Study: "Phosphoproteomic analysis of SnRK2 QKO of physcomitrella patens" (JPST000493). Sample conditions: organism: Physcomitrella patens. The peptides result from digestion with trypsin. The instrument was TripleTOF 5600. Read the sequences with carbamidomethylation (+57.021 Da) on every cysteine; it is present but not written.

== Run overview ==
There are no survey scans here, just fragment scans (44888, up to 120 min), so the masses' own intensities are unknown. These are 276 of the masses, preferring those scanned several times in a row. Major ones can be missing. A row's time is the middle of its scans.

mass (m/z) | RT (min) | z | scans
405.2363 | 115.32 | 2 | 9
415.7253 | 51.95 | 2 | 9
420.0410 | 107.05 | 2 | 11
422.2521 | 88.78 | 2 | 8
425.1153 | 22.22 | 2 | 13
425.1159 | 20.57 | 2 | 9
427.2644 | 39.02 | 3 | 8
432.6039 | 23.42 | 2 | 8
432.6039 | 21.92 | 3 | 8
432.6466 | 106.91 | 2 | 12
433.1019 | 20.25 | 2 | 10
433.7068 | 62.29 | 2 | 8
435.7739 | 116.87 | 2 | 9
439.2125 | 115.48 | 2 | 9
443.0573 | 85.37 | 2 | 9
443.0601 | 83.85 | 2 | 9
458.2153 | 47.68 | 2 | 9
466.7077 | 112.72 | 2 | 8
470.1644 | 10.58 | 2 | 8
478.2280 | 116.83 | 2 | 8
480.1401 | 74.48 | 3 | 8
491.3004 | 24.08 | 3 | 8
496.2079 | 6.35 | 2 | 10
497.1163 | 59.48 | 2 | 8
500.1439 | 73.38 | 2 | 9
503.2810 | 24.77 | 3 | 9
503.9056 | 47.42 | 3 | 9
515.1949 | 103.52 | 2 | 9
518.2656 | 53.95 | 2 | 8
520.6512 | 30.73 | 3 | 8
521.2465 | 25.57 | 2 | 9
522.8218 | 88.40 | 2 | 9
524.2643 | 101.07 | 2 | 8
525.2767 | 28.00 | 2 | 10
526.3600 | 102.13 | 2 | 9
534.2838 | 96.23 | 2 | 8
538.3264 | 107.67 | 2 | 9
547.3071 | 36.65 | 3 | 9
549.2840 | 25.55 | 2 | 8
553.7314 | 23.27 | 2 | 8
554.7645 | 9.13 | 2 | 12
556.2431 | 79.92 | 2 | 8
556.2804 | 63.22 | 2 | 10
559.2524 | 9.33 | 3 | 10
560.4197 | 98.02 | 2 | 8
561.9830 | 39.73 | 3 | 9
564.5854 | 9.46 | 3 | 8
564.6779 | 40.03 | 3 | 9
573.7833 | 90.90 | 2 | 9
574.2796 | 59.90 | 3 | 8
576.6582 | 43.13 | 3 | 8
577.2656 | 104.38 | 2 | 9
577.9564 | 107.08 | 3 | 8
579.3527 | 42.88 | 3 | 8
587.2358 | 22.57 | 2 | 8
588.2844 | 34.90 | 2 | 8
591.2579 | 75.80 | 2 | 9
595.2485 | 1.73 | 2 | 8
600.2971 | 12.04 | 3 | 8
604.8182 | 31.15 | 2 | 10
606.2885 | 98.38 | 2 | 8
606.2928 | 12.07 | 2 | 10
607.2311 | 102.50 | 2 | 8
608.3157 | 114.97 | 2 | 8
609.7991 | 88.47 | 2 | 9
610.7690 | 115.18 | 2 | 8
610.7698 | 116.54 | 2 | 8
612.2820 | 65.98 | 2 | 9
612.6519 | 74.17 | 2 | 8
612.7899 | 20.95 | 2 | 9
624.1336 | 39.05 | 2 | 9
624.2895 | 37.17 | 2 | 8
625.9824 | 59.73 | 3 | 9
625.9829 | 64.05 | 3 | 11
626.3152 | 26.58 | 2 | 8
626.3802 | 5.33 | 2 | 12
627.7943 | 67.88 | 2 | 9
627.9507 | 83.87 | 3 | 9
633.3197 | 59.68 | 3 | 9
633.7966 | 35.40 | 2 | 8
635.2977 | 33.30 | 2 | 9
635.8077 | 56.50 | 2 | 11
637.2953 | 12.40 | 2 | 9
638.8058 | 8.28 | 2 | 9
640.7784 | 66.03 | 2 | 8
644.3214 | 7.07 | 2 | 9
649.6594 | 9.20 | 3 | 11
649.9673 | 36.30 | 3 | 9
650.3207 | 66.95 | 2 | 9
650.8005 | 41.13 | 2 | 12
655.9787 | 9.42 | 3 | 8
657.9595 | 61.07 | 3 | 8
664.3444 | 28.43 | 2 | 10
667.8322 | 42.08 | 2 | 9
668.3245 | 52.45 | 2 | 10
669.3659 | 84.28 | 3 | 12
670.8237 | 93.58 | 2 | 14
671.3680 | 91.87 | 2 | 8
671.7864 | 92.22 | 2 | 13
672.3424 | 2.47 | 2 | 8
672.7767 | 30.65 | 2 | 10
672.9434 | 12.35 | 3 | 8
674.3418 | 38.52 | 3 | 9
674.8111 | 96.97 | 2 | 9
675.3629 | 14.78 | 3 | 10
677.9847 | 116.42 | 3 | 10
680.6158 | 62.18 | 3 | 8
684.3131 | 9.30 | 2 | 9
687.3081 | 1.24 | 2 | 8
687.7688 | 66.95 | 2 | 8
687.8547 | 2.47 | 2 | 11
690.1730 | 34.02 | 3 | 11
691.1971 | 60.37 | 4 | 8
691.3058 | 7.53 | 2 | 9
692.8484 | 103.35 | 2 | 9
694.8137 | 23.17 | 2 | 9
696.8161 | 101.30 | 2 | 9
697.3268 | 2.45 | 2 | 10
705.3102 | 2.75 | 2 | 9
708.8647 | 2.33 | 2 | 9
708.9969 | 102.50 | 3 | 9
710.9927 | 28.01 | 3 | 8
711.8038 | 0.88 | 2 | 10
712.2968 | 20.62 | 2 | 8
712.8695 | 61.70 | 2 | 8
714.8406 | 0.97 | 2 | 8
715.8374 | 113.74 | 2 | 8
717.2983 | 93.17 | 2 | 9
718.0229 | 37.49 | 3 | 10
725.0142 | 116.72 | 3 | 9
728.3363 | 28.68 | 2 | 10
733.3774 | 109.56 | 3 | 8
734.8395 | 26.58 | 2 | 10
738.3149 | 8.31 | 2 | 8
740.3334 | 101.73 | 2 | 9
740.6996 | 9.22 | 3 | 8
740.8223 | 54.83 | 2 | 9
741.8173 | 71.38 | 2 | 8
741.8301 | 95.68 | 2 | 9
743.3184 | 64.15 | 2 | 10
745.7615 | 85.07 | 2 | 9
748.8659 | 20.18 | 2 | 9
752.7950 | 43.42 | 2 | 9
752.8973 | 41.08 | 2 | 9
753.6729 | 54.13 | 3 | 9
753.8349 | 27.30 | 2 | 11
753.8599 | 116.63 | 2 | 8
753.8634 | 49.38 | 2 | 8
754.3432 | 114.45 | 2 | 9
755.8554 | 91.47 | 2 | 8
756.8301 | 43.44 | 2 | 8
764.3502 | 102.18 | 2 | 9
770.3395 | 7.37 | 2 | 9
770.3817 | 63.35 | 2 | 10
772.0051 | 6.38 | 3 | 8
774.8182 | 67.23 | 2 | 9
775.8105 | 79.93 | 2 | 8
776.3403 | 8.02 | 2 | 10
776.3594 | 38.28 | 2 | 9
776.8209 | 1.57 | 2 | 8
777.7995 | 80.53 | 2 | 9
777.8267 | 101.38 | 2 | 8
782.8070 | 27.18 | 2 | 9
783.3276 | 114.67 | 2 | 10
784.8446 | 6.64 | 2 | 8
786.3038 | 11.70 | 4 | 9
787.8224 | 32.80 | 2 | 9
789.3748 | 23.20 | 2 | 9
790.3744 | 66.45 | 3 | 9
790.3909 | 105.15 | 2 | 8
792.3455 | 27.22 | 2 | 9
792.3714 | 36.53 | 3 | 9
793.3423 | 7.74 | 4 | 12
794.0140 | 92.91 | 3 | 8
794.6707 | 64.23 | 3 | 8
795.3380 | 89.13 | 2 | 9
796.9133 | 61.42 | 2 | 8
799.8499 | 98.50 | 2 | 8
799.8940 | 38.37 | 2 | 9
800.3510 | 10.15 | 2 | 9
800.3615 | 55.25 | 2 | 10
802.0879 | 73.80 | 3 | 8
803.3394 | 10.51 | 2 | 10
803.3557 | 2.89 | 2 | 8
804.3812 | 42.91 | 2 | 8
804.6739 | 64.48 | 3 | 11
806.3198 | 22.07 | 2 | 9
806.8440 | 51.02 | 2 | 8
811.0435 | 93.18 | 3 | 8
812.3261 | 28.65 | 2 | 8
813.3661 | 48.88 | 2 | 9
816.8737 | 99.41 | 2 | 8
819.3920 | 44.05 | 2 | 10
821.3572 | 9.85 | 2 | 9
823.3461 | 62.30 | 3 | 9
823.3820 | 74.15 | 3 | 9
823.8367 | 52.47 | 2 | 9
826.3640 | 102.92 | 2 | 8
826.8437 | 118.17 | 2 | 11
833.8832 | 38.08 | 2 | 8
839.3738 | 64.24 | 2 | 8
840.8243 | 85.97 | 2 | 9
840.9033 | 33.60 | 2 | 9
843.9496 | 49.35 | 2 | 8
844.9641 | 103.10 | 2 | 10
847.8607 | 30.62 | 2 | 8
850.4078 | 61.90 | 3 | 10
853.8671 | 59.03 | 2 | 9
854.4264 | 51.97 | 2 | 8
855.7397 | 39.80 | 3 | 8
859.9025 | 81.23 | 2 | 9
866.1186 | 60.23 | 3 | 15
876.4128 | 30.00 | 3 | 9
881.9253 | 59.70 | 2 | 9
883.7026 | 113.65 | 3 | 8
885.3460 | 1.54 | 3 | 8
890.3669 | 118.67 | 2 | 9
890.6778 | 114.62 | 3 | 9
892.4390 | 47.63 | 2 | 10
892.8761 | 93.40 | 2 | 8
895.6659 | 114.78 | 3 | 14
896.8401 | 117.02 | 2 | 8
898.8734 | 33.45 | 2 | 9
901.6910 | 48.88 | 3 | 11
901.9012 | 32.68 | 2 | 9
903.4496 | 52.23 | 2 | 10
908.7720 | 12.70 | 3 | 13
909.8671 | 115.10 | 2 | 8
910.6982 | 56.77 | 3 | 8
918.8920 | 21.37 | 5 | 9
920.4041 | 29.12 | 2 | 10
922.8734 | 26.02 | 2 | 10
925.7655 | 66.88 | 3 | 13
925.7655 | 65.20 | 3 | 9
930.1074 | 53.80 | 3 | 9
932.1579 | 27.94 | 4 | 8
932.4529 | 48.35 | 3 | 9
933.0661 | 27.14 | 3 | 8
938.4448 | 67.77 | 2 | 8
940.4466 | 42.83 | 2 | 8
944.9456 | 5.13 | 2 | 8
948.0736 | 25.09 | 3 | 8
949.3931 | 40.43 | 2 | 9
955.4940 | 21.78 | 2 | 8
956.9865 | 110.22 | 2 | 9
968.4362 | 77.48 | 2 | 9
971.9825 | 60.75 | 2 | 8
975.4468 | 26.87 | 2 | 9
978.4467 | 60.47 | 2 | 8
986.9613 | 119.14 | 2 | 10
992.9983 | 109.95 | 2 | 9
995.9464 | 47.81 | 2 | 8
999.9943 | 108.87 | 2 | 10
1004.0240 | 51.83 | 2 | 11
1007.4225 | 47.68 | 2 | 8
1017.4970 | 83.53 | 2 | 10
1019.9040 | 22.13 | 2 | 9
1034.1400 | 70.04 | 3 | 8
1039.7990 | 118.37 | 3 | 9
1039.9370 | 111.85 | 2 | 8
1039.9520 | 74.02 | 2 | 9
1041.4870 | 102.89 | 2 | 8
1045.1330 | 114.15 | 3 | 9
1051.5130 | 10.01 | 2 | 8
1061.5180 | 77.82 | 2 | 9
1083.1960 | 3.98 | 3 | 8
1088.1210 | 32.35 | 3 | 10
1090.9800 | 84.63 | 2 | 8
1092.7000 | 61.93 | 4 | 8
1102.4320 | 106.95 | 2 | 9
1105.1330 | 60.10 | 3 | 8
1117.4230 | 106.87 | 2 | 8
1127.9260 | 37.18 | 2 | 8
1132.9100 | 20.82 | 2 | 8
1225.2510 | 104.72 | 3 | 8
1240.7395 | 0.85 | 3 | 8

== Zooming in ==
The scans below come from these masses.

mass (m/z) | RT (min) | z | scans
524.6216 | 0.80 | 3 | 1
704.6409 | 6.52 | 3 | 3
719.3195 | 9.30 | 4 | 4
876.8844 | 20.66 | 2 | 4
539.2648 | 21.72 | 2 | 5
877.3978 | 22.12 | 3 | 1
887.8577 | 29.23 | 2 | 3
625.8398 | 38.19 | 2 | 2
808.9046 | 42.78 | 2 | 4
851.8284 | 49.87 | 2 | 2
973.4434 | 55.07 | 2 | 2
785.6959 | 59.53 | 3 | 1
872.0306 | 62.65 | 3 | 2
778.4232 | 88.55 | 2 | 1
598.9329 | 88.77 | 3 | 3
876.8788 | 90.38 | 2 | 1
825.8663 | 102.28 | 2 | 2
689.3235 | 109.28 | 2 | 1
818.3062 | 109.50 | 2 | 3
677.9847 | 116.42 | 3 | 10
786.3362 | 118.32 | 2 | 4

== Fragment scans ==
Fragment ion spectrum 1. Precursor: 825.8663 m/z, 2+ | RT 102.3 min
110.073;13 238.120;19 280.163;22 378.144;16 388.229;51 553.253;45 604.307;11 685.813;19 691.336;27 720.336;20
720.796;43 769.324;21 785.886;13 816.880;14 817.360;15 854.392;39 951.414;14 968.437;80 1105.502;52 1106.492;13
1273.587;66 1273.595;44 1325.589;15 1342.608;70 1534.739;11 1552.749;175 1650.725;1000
Annotated peaks:
- 388.229: y3 +VNR
- 604.307: y5 +TD
- 691.336: y6 +S
- 854.392: y7 +Y
- 968.437: y8 +N
- 1105.502: y9 +H
- 553.253: y9++
- 1273.595: y11 +PA
- 720.796: y12++ +S(ph)
- 769.324: y13++ +P
- 378.144: b3 +IPS(ph)
- 951.414: y8-NH3
- 1342.608: y12-H3PO4
- 720.336: y13-H3PO4++
- 280.163: b3-H3PO4
- 817.360: p-NH3++
- 1650.725: p
- 110.073: imm. H
Proposed peptide: IPS(ph)PAHNYSTDVNR
Estimated confidence: 99%

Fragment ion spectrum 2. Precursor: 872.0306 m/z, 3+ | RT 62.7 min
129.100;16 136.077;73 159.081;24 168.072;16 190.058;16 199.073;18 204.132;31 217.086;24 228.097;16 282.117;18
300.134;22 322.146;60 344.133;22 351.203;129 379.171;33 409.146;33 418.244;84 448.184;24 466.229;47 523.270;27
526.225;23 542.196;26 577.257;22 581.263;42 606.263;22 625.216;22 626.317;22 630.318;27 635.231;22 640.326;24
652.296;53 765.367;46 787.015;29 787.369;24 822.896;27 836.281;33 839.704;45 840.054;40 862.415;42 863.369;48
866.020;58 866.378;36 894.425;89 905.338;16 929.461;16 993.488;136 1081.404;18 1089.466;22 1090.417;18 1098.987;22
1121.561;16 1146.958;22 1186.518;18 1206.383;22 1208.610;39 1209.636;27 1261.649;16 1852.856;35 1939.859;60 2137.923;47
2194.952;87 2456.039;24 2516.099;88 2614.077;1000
Annotated peaks:
- 204.132: y2 +GK
- 351.203: y3 +F
- 466.229: y4 +D
- 581.263: y5 +D
- 652.296: y6 +A
- 765.367: y7 +L
- 894.425: y8 +E
- 993.488: y9 +V
- 1208.610: y11 +SK
- 640.326: y12++ +A
- 862.415: y16++
- 1852.856: y17 +E
- 1939.859: y18 +S
- 1146.958: y21++ +GS(ph)E
- 2456.039: y22 +Y
- 322.146: b3 +TGY
- 1206.383: b11
- 129.100: y1-H2O
- 1261.649: y12-H2O
- 2137.923: y20-H3PO4
- 2194.952: y21-H3PO4
- 448.184: b5-H3PO4
- 866.020: p-H2O+++
- 2614.077: p
- 136.077: imm. Y
Proposed peptide: TGYGS(ph)ESEAEDEASKVELADDFGK
Estimated confidence: 80%
Could also be: TGYGSES(ph)EAEDEASKVELADDFGK (20%)
The fragments leave the site open.

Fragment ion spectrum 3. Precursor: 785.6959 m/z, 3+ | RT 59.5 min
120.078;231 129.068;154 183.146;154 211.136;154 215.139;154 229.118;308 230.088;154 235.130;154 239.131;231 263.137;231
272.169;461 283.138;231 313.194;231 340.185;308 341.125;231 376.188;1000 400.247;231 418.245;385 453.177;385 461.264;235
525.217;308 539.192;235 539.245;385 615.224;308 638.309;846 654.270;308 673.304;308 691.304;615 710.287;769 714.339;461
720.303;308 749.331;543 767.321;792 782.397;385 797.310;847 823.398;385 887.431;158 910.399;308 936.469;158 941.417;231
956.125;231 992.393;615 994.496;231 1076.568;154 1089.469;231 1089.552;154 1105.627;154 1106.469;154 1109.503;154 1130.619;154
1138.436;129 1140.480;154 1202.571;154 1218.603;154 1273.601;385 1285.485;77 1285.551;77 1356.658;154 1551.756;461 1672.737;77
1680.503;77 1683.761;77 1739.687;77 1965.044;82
Annotated peaks:
- 272.169: y2 +PR
- 453.177: y3 +T(ph)
- 710.287: y6 +GAE
- 797.310: y7 +S
- 910.399: y8 +L
- 1089.469: b10
- 1202.571: b11 +L
- 1273.601: b12 +A
- 823.398: b16++
- 887.431: b18++ +GA
- 714.339: b14-H2O++
- 120.078: imm. F
Proposed peptide: SGTFM(ox)TDHVPLAATLSGAET(ph)PR
Estimated confidence: 90%

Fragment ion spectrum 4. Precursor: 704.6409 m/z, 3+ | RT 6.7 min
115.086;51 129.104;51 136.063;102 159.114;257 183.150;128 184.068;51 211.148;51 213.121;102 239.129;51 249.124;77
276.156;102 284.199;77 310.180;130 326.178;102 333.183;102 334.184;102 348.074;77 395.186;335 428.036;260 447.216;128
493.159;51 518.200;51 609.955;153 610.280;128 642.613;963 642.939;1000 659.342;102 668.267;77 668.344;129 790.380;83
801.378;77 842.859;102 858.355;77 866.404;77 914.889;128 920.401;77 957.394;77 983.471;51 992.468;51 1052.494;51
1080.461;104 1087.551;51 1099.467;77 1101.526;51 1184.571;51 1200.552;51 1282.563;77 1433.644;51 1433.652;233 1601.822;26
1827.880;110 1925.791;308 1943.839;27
Annotated peaks:
- 276.156: y2 +EK
- 333.183: y3 +G
- 447.216: y4 +N
- 1433.644: y13
- 914.889: y16++ +LDS(ph)
- 1925.791: y17 +P
- 129.104: y1-H2O
- 801.378: y8-H3PO4
- 668.344: y13-H3PO4++
- 1282.563: b12-H3PO4
- 159.114: a2
Proposed peptide: SVPLDS(ph)PPRPSS(ph)ADVNGEK
Estimated confidence: 60%
Could also be: SVPLDS(ph)PPRPS(ph)SADVNGEK (15%); S(ph)VPLDSPPRPSS(ph)ADVNGEK (10%)
The fragments leave the site open.

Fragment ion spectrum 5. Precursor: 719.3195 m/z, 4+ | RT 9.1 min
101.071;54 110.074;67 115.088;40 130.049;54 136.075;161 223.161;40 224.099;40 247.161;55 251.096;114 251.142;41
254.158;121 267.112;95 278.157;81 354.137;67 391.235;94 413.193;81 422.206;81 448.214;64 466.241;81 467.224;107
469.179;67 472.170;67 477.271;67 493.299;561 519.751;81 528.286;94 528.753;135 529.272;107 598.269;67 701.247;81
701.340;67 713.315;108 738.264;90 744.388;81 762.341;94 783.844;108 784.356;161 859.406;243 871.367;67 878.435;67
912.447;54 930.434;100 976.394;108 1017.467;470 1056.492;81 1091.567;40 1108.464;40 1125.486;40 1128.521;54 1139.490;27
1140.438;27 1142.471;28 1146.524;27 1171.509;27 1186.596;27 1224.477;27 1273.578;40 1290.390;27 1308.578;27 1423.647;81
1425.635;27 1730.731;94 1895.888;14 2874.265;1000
Annotated peaks:
- 278.157: y2 +MK
- 391.235: y3 +L
- 859.406: y7
- 930.434: y8 +A
- 1017.467: y9 +S
- 1308.578: y11 +YQ
- 254.158: b2 +RP
- 783.844: b13++
- 1128.521: y10-NH3
- 1224.477: y21-NH3++
- 493.299: b4-H3PO4
- 1056.492: b9-H3PO4
- 528.753: b9-H3PO4++
- 2874.265: p
- 467.224: SEHL internal
- 101.071: imm. Q
- 110.074: imm. H
- 136.075: imm. Y
Proposed peptide: RPRT(ph)PPSTT(ph)PTVDYQSADSEHLMK
Estimated confidence: 50%
Could also be: RPRT(ph)PPS(ph)TTPTVDYQSADSEHLMK (20%); RPRT(ph)PPST(ph)TPTVDYQSADSEHLMK (15%)
The fragments leave the site open.

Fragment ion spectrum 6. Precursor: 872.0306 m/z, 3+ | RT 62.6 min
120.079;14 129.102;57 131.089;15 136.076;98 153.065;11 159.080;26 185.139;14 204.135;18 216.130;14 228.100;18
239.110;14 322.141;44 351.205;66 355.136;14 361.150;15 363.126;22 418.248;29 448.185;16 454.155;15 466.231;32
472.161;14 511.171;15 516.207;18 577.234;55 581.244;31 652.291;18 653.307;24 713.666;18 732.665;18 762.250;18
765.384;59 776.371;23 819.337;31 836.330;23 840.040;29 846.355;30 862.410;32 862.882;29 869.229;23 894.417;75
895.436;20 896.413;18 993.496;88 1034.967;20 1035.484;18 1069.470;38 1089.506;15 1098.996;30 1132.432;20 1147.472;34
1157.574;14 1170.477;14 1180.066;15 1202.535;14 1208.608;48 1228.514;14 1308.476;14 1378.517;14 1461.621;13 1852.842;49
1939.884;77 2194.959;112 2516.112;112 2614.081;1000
Annotated peaks:
- 204.135: y2 +GK
- 351.205: y3 +F
- 466.231: y4 +D
- 652.291: y6 +AD
- 765.384: y7 +L
- 894.417: y8 +E
- 993.496: y9 +V
- 1208.608: y11 +SK
- 862.410: y16++
- 1852.842: y17 +E
- 1939.884: y18 +S
- 1034.967: y19++ +E
- 1228.514: y22++ +YGS(ph)
- 819.337: y22+++
- 322.141: b3 +TGY
- 1132.432: b21++
- 129.102: y1-H2O
- 1069.470: y20-H3PO4++
- 2194.959: y21-H3PO4
- 361.150: b4-H2O
- 448.185: b5-H3PO4
- 577.234: b6-H3PO4
- 1308.476: b13-H3PO4
- 2614.081: p
- 120.079: imm. F
- 136.076: imm. Y
Proposed peptide: TGYGS(ph)ESEAEDEASKVELADDFGK
Estimated confidence: 98%

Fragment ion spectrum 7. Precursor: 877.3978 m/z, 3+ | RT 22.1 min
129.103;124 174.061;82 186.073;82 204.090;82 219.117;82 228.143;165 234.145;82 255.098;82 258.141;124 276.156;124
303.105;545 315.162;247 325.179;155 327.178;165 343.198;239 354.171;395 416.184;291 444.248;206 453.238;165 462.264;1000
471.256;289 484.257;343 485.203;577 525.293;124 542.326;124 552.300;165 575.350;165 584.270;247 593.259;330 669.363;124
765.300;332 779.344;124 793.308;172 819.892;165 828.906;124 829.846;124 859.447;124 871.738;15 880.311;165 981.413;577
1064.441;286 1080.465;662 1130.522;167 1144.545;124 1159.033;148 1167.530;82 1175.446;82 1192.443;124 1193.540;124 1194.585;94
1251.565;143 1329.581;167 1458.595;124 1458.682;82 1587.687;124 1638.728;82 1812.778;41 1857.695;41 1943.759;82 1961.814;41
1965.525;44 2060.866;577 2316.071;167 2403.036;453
Annotated peaks:
- 593.259: y5
- 765.300: y7 +GD
- 880.311: y8 +D
- 1064.441: y10 +AL
- 1329.581: y12 +HQ
- 1458.595: y13 +E
- 829.846: y15++ +AE
- 1961.814: y18 +SES
- 981.413: y18++
- 2060.866: y19 +V
- 1080.465: y20++ +V
- 2403.036: y23 +SGV
- 1251.565: y24++ +V
- 315.162: b4
- 471.256: b6 +GV
- 1943.759: y18-H2O
- 1193.540: y23-NH3++
- 354.171: b5-H2O
- 453.238: b6-H2O
- 871.738: p-NH3+++
- 343.198: VSGV internal
Proposed peptide: GAVSGVVVSESAEEHQALDGDDESSR
Estimated confidence: 99%

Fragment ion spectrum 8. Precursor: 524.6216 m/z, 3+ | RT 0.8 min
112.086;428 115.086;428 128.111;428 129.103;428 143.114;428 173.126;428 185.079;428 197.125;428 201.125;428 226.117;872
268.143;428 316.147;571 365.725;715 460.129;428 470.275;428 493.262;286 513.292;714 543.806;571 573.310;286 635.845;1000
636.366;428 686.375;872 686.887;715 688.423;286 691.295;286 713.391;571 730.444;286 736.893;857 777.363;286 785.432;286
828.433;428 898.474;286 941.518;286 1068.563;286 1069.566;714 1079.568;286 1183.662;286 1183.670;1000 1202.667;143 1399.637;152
Annotated peaks:
- 730.444: y6
- 365.725: y6++
- 543.806: y9++ +QLD
- 1183.662: y10 +P
- 635.845: y11++ +S
- 686.375: y12++ +T
- 736.893: y13++ +T
- 201.125: b2 +VT
- 513.292: y4-NH3
- 828.433: y7-NH3
- 941.518: y8-NH3
- 1069.566: y9-NH3
- 173.126: a2
Proposed peptide: VTTSPQLDSLARQR
Estimated confidence: 90%

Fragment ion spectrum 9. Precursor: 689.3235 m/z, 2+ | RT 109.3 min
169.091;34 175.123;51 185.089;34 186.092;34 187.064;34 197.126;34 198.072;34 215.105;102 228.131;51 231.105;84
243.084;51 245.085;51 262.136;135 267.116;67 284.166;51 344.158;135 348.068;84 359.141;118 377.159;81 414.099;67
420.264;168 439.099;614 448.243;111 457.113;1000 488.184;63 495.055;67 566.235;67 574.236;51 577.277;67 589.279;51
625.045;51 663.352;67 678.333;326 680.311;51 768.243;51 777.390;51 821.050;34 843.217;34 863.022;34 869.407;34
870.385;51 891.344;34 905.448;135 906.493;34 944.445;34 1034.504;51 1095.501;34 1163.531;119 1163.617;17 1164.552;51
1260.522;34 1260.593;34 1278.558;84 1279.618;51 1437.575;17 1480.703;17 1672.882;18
Annotated peaks:
- 262.136: y2 +DK
- 448.243: y4 +SV
- 577.277: y5 +E
- 678.333: y6 +T
- 905.448: y8 +NI
- 1034.504: y9 +E
- 1163.531: y10 +E
- 1278.558: y11 +D
- 215.105: b2 +VD
- 680.311: p-H2O++
Proposed peptide: VDEENITESVDK
Estimated confidence: 99%

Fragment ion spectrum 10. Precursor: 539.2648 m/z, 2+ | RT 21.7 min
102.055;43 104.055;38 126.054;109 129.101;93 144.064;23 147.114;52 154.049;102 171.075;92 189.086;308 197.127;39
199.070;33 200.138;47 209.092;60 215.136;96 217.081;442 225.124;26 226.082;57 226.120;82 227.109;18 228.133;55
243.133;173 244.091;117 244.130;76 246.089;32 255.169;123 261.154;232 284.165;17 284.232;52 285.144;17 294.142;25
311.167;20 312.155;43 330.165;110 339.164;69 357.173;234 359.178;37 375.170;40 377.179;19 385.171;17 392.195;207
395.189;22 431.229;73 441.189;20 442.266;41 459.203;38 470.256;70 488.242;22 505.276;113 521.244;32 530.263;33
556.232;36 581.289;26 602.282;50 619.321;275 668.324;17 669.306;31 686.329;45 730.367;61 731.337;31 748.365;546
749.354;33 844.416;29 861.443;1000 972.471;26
Annotated peaks:
- 147.114: y1 +K
- 261.154: y2 +N
- 392.195: y3 +M
- 505.276: y4 +L
- 619.321: y5 +N
- 748.365: y6 +E
- 861.443: y7 +L
- 431.229: y7++
- 217.081: b2 +SE
- 330.165: b3 +L
- 459.203: b4 +E
- 686.329: b6 +NL
- 129.101: y1-H2O
- 244.130: y2-NH3
- 375.170: y3-NH3
- 730.367: y6-H2O
- 731.337: y6-NH3
- 844.416: y7-NH3
- 972.471: y8-H2O
- 199.070: b2-H2O
- 312.155: b3-H2O
- 556.232: b5-NH3
- 668.324: b6-H2O
- 669.306: b6-NH3
- 189.086: a2
- 530.263: p-H2O++
- 200.138: NL-CO internal
- 225.124: EL-H2O internal
- 226.082: EN-H2O internal
- 228.133: NL internal
- 243.133: EL internal
- 244.091: EN internal
- 246.089: MN internal
- 339.164: LEN-H2O internal
- 357.173: LEN internal
- 470.256: LENL internal
- 102.055: imm. E
- 104.055: imm. M
Proposed peptide: SELENLMNK
Estimated confidence: 99%

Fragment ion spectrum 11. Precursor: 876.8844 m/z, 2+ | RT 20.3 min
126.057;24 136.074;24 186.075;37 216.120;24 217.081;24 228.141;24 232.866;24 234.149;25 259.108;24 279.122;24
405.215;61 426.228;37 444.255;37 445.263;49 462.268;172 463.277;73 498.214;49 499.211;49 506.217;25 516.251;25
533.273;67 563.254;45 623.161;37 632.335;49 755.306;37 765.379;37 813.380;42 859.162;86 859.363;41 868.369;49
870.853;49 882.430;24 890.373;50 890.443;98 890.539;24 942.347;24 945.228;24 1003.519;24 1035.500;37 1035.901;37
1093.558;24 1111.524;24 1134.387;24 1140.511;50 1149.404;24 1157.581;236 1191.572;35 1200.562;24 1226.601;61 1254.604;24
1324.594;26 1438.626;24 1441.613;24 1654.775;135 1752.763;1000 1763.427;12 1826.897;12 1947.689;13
Annotated peaks:
- 234.149: y2 +SK
- 405.215: y4 +GN
- 533.273: y5 +Q
- 632.335: y6 +V
- 890.443: y8 +EE
- 1003.519: y9 +I
- 1157.581: y11 +PG
- 1324.594: y12 +S(ph)
- 1438.626: y13 +N
- 516.251: y5-NH3
- 1226.601: y12-H3PO4
- 498.214: b5-H3PO4
- 765.379: b8-H3PO4
- 868.369: p-NH3++
- 259.108: GNS internal
Proposed peptide: GWANS(ph)PGIEEVQGNSK
Estimated confidence: 99%

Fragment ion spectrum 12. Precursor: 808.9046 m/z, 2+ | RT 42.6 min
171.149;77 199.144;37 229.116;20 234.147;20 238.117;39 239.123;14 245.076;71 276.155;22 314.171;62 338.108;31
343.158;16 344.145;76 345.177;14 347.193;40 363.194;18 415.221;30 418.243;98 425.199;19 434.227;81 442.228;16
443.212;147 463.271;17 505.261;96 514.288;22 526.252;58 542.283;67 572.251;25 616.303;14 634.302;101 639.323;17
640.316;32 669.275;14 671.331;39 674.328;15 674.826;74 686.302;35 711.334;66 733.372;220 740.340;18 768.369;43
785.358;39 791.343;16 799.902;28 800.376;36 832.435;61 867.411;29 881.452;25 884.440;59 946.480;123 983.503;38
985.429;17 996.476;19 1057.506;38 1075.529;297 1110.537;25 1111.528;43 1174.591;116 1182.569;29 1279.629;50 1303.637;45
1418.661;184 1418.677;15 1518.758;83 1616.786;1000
Annotated peaks:
- 276.155: y2 +EK
- 347.193: y3 +A
- 434.227: y4 +S
- 505.261: y5 +A
- 634.302: y6 +E
- 733.372: y7 +V
- 832.435: y8 +V
- 946.480: y9 +N
- 1075.529: y10 +E
- 1174.591: y11 +V
- 1303.637: y12 +E
- 1418.661: y13 +D
- 199.144: b2 +VV
- 314.171: b3 +D
- 443.212: b4 +E
- 542.283: b5 +V
- 671.331: b6 +E
- 785.358: b7 +N
- 884.440: b8 +V
- 983.503: b9 +V
- 616.303: y6-H2O
- 1057.506: y10-H2O
- 425.199: b4-H2O
- 867.411: b8-NH3
- 171.149: a2
- 415.221: a4
- 514.288: a5
- 799.902: p-H2O++
- 229.116: EV internal
- 245.076: DE internal
- 344.145: VDE internal
- 442.228: VENV internal
Proposed peptide: VVDEVENVVEASAEK
Estimated confidence: 99%

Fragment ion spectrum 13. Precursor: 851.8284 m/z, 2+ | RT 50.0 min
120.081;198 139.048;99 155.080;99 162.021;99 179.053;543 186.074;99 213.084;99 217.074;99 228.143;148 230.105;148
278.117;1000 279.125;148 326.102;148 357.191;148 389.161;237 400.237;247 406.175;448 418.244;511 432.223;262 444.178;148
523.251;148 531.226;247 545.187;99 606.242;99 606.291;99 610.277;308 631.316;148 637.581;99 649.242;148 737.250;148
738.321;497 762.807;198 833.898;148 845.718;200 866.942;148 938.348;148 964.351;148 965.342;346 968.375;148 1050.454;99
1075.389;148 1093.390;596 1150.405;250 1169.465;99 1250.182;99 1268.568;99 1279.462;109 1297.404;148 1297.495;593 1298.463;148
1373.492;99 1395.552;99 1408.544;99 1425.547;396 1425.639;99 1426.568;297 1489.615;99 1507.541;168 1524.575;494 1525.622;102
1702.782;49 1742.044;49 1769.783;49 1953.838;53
Annotated peaks:
- 278.117: y2 +VC
- 406.175: y3 +Q
- 610.277: y5 +GF
- 738.321: y6 +Q
- 965.342: b8
- 1093.390: b9 +Q
- 1150.405: b10 +G
- 1297.495: b11 +F
- 1425.547: b12 +Q
- 1075.389: b9-H2O
- 1279.462: b11-H2O
- 432.223: GFQV internal
- 120.081: imm. F
Proposed peptide: EAESCDCLQGFQVC
Estimated confidence: 70%

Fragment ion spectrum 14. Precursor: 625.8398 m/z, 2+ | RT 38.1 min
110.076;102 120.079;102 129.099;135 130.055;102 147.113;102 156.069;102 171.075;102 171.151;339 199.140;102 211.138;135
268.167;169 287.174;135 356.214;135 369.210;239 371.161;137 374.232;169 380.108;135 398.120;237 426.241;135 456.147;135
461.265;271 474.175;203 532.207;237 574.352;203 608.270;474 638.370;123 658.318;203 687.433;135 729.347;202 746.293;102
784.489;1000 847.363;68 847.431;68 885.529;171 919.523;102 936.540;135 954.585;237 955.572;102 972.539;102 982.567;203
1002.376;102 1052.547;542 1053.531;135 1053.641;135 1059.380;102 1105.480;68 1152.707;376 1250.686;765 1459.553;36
Annotated peaks:
- 147.113: y1 +K
- 374.232: y4 +GAV
- 461.265: y5 +S
- 574.352: y6 +L
- 687.433: y7 +I
- 784.489: y8 +P
- 885.529: y9 +T
- 1052.547: y10 +S(ph)
- 199.140: b2 +VV
- 129.099: y1-H2O
- 1053.641: y11-H3PO4
- 268.167: b3-H3PO4
- 369.210: b4-H3PO4
- 171.151: a2
Proposed peptide: VVS(ph)TPILSGAVK
Estimated confidence: 95%
Could also be: VVST(ph)PILSGAVK (5%)
The fragments leave the site open.

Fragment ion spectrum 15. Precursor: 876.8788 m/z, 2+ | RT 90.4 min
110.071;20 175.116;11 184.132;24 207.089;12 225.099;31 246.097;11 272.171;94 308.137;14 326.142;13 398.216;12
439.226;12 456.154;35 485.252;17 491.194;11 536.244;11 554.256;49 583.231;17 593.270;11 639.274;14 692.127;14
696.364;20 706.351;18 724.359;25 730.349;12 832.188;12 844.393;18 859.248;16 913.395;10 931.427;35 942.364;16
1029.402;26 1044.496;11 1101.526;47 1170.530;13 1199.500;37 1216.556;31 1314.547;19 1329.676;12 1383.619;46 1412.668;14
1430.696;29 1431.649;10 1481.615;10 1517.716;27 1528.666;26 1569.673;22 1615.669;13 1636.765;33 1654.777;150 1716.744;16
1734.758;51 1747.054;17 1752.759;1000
Annotated peaks:
- 175.116: y1 +R
- 272.171: y2 +P
- 583.231: y5 +SGS(ph)
- 942.364: y9
- 1029.402: y10 +S
- 1199.500: y12 +GL
- 1314.547: y13 +D
- 1528.666: y15 +TL
- 1615.669: y16 +S
- 225.099: b2 +HS
- 326.142: b3 +T
- 439.226: b4 +L
- 554.256: b5 +D
- 724.359: b7 +GL
- 1170.530: b12
- 1481.615: b15 +SGS(ph)
- 398.216: y4-H3PO4
- 485.252: y5-H3PO4
- 730.349: y8-H3PO4
- 844.393: y9-H3PO4
- 931.427: y10-H3PO4
- 1044.496: y11-H3PO4
- 1101.526: y12-H3PO4
- 1216.556: y13-H3PO4
- 1430.696: y15-H3PO4
- 1517.716: y16-H3PO4
- 207.089: b2-H2O
- 308.137: b3-H2O
- 536.244: b5-H2O
- 593.270: b6-H2O
- 706.351: b7-H2O
- 1383.619: b15-H3PO4
- 696.364: a7
- 1752.759: p
- 110.071: imm. H
Proposed peptide: HSTLDGLSNSSASGS(ph)PR
Estimated confidence: 95%

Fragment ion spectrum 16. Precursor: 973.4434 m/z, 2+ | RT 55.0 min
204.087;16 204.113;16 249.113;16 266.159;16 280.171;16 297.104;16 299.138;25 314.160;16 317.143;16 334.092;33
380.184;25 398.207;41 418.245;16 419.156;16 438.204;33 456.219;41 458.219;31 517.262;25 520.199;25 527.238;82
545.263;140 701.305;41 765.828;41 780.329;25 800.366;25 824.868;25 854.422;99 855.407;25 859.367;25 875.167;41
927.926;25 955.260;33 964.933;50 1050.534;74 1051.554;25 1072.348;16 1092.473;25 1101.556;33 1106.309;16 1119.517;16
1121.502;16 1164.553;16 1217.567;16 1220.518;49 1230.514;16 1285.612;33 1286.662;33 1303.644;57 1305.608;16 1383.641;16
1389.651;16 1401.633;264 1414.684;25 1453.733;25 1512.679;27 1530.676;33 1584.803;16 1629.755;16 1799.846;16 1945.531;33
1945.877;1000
Annotated peaks:
- 854.422: y8
- 1050.534: y10 +PV
- 1217.567: y11 +S(ph)
- 1401.633: y13 +PS
- 701.305: y13++
- 1530.676: y14 +E
- 765.828: y14++
- 1629.755: y15 +V
- 317.143: b4
- 545.263: b6 +VE
- 1092.473: b11
- 517.262: y10-NH3++
- 1303.644: y13-H3PO4
- 1383.641: y13-H2O
- 1512.679: y14-H2O
- 299.138: b4-H2O
- 398.207: b5-H2O
- 527.238: b6-H2O
- 964.933: p-NH3++
- 1945.877: p
Proposed peptide: SAASVEPSS(ph)PVSSYADALK
Estimated confidence: 85%

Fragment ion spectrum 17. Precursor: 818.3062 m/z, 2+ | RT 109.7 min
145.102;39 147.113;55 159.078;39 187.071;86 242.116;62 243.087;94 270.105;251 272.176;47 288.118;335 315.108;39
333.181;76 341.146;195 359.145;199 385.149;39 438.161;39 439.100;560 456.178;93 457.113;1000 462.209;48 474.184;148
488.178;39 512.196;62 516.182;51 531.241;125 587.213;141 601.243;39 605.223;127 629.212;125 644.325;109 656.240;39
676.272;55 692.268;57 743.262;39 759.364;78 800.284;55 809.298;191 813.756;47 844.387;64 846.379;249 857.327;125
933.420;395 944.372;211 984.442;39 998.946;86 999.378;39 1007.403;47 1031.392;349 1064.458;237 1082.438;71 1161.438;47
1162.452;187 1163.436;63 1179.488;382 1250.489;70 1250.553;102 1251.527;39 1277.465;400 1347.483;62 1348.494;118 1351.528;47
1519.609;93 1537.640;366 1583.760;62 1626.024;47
Annotated peaks:
- 147.113: y1 +K
- 333.181: y3 +GE
- 629.212: y5 +S(ph)E
- 857.327: y7 +DL
- 944.372: y8 +S
- 1031.392: y9 +S
- 1162.452: y10 +M
- 1277.465: y11 +D
- 1348.494: y12 +A
- 187.071: b2 +DA
- 288.118: b3 +T
- 474.184: b5 +AD
- 605.223: b6 +M
- 692.268: b7 +S
- 1007.403: b10 +SDL
- 531.241: y5-H3PO4
- 644.325: y6-H3PO4
- 759.364: y7-H3PO4
- 846.379: y8-H3PO4
- 933.420: y9-H3PO4
- 1064.458: y10-H3PO4
- 1179.488: y11-H3PO4
- 270.105: b3-H2O
- 341.146: b4-H2O
- 456.178: b5-H2O
- 587.213: b6-H2O
- 159.078: a2
- 809.298: p-H2O++
Proposed peptide: DATADMSSDLS(ph)EGEK
Estimated confidence: 99%

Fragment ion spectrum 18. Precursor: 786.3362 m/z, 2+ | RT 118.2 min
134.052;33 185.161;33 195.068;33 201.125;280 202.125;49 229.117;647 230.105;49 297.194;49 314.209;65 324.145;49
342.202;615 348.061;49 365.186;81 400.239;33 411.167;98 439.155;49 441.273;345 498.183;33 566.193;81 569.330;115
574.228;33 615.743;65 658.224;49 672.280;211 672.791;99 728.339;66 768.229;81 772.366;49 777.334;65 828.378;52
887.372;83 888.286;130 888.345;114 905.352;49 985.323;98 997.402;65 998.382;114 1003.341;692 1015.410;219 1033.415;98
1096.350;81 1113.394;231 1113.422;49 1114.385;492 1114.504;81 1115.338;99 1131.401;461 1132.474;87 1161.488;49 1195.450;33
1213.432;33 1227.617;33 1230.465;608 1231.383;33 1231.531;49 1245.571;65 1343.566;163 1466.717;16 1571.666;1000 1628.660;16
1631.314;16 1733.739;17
Annotated peaks:
- 411.167: y3 +S(ph)PK
- 658.224: y5 +CS
- 1003.341: y8 +DTE
- 1131.401: y9 +Q
- 1230.465: y10 +V
- 615.743: y10++
- 1343.566: y11 +L
- 672.280: y11++
- 229.117: b2 +DI
- 342.202: b3 +L
- 441.273: b4 +V
- 569.330: b5 +Q
- 1161.488: b10
- 905.352: y8-H3PO4
- 985.323: y8-H2O
- 1033.415: y9-H3PO4
- 1113.394: y9-H2O
- 1114.385: y9-NH3
- 1132.474: y10-H3PO4
- 1213.432: y10-NH3
- 1245.571: y11-H3PO4
- 201.125: a2
- 314.209: a3
- 777.334: p-H2O++
- 1571.666: p
Proposed peptide: DILVQDTECSS(ph)PK
Estimated confidence: 95%

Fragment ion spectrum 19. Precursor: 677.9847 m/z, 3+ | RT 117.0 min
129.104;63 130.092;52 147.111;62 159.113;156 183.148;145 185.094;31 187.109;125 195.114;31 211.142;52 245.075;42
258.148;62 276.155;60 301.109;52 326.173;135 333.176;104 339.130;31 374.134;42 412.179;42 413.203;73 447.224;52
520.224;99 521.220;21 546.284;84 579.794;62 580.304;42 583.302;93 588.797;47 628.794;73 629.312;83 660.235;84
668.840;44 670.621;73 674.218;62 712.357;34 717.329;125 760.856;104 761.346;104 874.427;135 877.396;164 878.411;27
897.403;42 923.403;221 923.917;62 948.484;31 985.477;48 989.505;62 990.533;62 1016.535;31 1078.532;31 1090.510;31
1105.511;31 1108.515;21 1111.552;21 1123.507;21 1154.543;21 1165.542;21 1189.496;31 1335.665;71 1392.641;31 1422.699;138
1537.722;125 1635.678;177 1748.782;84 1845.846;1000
Annotated peaks:
- 147.111: y1 +K
- 276.155: y2 +E
- 333.176: y3 +G
- 447.224: y4 +N
- 546.284: y5 +V
- 717.329: y13++
- 760.856: y14++ +S
- 1635.678: y15 +D
- 1748.782: y16 +L
- 1845.846: y17 +P
- 187.109: b2 +SV
- 129.104: y1-H2O
- 258.148: y2-H2O
- 985.477: y10-H3PO4
- 1335.665: y13-H3PO4
- 1422.699: y14-H3PO4
- 1537.722: y15-H3PO4
- 874.427: y17-H3PO4++
- 159.113: a2
- 185.094: SP internal
- 195.114: PP internal
- 326.173: PLD internal
- 413.203: PLDS internal
Proposed peptide: SVPLDSPPRPSS(ph)ADVNGEK
Estimated confidence: 55%
Could also be: SVPLDSPPRPS(ph)SADVNGEK (40%)
The fragments leave the site open.

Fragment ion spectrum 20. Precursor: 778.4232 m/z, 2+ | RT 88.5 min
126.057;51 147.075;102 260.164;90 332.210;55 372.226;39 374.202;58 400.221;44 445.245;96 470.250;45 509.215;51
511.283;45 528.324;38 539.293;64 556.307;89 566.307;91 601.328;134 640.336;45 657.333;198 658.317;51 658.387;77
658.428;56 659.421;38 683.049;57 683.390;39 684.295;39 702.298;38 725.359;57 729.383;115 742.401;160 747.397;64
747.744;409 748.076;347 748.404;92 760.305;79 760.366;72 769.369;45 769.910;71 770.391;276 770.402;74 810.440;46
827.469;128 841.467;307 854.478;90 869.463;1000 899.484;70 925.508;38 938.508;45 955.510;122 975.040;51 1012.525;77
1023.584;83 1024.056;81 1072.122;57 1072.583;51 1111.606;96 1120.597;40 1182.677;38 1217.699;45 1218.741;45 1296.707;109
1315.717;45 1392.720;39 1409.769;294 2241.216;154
Annotated peaks:
- 147.075: y1 +Q
- 260.164: y2 +I
- 374.202: y3 +N
- 445.245: y4 +A
- 601.328: y6 +GV
- 729.383: y7 +Q
- 899.484: y9 +GL
- 556.307: b6
- 827.469: b9 +TGL
- 955.510: b10 +Q
- 1012.525: b11 +G
- 1111.606: b12 +V
- 1296.707: b14 +AN
- 1409.769: b15 +I
- 640.336: b7-NH3
- 810.440: b9-NH3
- 938.508: b10-NH3
- 769.910: p-NH3++
- 400.221: TGLQ internal
Proposed peptide: AGISNLTGLQGVANIQ
Estimated confidence: 99%

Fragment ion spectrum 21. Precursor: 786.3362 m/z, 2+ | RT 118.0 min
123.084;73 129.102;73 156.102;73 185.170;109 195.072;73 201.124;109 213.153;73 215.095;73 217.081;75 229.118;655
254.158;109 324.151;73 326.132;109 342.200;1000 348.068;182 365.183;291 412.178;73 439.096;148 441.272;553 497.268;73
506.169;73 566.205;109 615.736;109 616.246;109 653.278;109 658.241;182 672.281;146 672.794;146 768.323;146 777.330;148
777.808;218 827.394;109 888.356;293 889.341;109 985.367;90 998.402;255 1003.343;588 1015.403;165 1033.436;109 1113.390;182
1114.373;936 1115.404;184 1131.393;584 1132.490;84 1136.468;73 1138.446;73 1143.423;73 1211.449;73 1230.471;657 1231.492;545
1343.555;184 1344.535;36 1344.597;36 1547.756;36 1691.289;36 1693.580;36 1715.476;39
Same precursor as scan 18 and at about the same time. The peaks in common include scan 18's b3, b4, y8, y9, y10, y10++, y11 and y11++.
Annotated peaks:
- 1003.343: y8
- 1131.393: y9 +Q
- 566.205: y9++
- 1230.471: y10 +V
- 615.736: y10++
- 1343.555: y11 +L
- 672.281: y11++
- 229.118: b2 +DI
- 342.200: b3 +L
- 441.272: b4 +V
- 129.102: y1-H2O
- 1033.436: y9-H3PO4
- 1113.390: y9-H2O
- 1114.373: y9-NH3
- 1132.490: y10-H3PO4
- 201.124: a2
- 777.330: p-H2O++
- 217.081: DT internal
Proposed peptide: DILVQDTECSS(ph)PK
Estimated confidence: 65%
Could also be: DILVQDTECS(ph)SPK (20%)
The fragments leave the site open.

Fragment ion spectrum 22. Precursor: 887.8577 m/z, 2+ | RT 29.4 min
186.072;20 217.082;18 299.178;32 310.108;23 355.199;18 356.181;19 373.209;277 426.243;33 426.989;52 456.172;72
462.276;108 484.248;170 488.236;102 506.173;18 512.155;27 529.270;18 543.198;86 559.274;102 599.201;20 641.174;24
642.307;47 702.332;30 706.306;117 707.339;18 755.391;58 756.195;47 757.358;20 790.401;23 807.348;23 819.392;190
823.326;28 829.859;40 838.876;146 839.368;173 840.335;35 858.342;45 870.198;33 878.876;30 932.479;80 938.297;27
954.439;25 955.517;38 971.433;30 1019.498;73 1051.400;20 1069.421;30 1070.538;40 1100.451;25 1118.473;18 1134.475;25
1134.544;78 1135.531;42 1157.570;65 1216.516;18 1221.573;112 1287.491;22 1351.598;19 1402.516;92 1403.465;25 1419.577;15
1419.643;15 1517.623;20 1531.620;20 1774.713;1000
Annotated peaks:
- 373.209: y3 +PEK
- 488.236: y4 +D
- 559.274: y5 +A
- 706.306: y6 +M(ox)
- 819.392: y7 +L
- 932.479: y8 +I
- 1019.498: y9 +S
- 1134.544: y10 +D
- 1221.573: y11 +S
- 1517.623: y13 +S(ph)E
- 641.174: b6
- 756.195: b7 +D
- 1069.421: b10 +SIL
- 1287.491: b12 +M(ox)A
- 1402.516: b13 +D
- 355.199: y3-H2O
- 356.181: y3-NH3
- 642.307: y6-CH4SO
- 755.391: y7-CH4SO
- 955.517: y9-CH4SO
- 1070.538: y10-CH4SO
- 1157.570: y11-CH4SO
- 1419.643: y13-H3PO4
- 456.172: b5-H3PO4
- 543.198: b6-H3PO4
- 858.342: b9-H3PO4
- 938.297: b9-H2O
- 971.433: b10-H3PO4
- 1051.400: b10-H2O
- 1118.473: b11-H3PO4
- 838.876: p-H3PO4++
- 1774.713: p
- 217.082: ES internal
Proposed peptide: GAES(ph)ESDSILM(ox)ADPEK
Estimated confidence: 98%

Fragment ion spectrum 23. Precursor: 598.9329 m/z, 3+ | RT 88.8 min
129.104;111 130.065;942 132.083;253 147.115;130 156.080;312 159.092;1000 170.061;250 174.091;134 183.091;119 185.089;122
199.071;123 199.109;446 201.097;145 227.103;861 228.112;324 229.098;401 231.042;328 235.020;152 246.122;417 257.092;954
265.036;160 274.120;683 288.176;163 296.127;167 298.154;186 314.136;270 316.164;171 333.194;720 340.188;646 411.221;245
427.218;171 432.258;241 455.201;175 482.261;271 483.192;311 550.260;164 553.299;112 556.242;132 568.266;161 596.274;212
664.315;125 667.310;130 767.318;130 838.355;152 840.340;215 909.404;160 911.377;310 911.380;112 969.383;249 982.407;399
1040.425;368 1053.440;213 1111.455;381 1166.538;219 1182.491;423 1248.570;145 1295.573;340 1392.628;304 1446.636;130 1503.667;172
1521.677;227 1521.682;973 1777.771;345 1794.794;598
Annotated peaks:
- 147.115: y1 +K
- 1521.682: y14
- 274.120: b2 +CI
- 911.380: b8
- 1040.425: b9 +E
- 1111.455: b10 +A
- 556.242: b10++
- 1182.491: b11 +A
- 596.274: y5-NH3
- 298.154: y5-H2O++
- 667.310: y6-NH3
- 1503.667: y14-H2O
- 246.122: a2
- 1794.794: p
Proposed peptide: CISS(ph)RAGVEAAQNSHK
Estimated confidence: 50%
Could also be: CIS(ph)SRAGVEAAQNSHK (35%)
The fragments leave the site open.

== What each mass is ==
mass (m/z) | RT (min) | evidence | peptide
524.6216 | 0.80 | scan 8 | VTTSPQLDSLARQR
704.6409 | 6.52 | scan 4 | SVPLDS(ph)PPRPSS(ph)ADVNGEK (site uncertain)
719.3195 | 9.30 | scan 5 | RPRT(ph)PPSTT(ph)PTVDYQSADSEHLMK (site uncertain)
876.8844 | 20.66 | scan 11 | GWANS(ph)PGIEEVQGNSK
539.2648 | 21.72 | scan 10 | SELENLMNK
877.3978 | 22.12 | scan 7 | GAVSGVVVSESAEEHQALDGDDESSR
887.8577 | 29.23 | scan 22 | GAES(ph)ESDSILM(ox)ADPEK
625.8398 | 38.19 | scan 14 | VVS(ph)TPILSGAVK (site uncertain)
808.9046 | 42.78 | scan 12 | VVDEVENVVEASAEK
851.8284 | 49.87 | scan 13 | EAESCDCLQGFQVC (uncertain)
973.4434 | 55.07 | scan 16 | SAASVEPSS(ph)PVSSYADALK
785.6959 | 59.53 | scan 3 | SGTFM(ox)TDHVPLAATLSGAET(ph)PR
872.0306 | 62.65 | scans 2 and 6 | TGYGS(ph)ESEAEDEASKVELADDFGK
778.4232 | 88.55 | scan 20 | AGISNLTGLQGVANIQ
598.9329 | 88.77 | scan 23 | CISS(ph)RAGVEAAQNSHK (site uncertain)
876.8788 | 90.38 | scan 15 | HSTLDGLSNSSASGS(ph)PR
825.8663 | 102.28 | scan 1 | IPS(ph)PAHNYSTDVNR
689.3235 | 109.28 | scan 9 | VDEENITESVDK
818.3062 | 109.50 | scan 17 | DATADMSSDLS(ph)EGEK
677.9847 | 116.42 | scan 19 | SVPLDSPPRPSS(ph)ADVNGEK (site uncertain)
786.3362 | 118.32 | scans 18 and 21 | DILVQDTECSS(ph)PK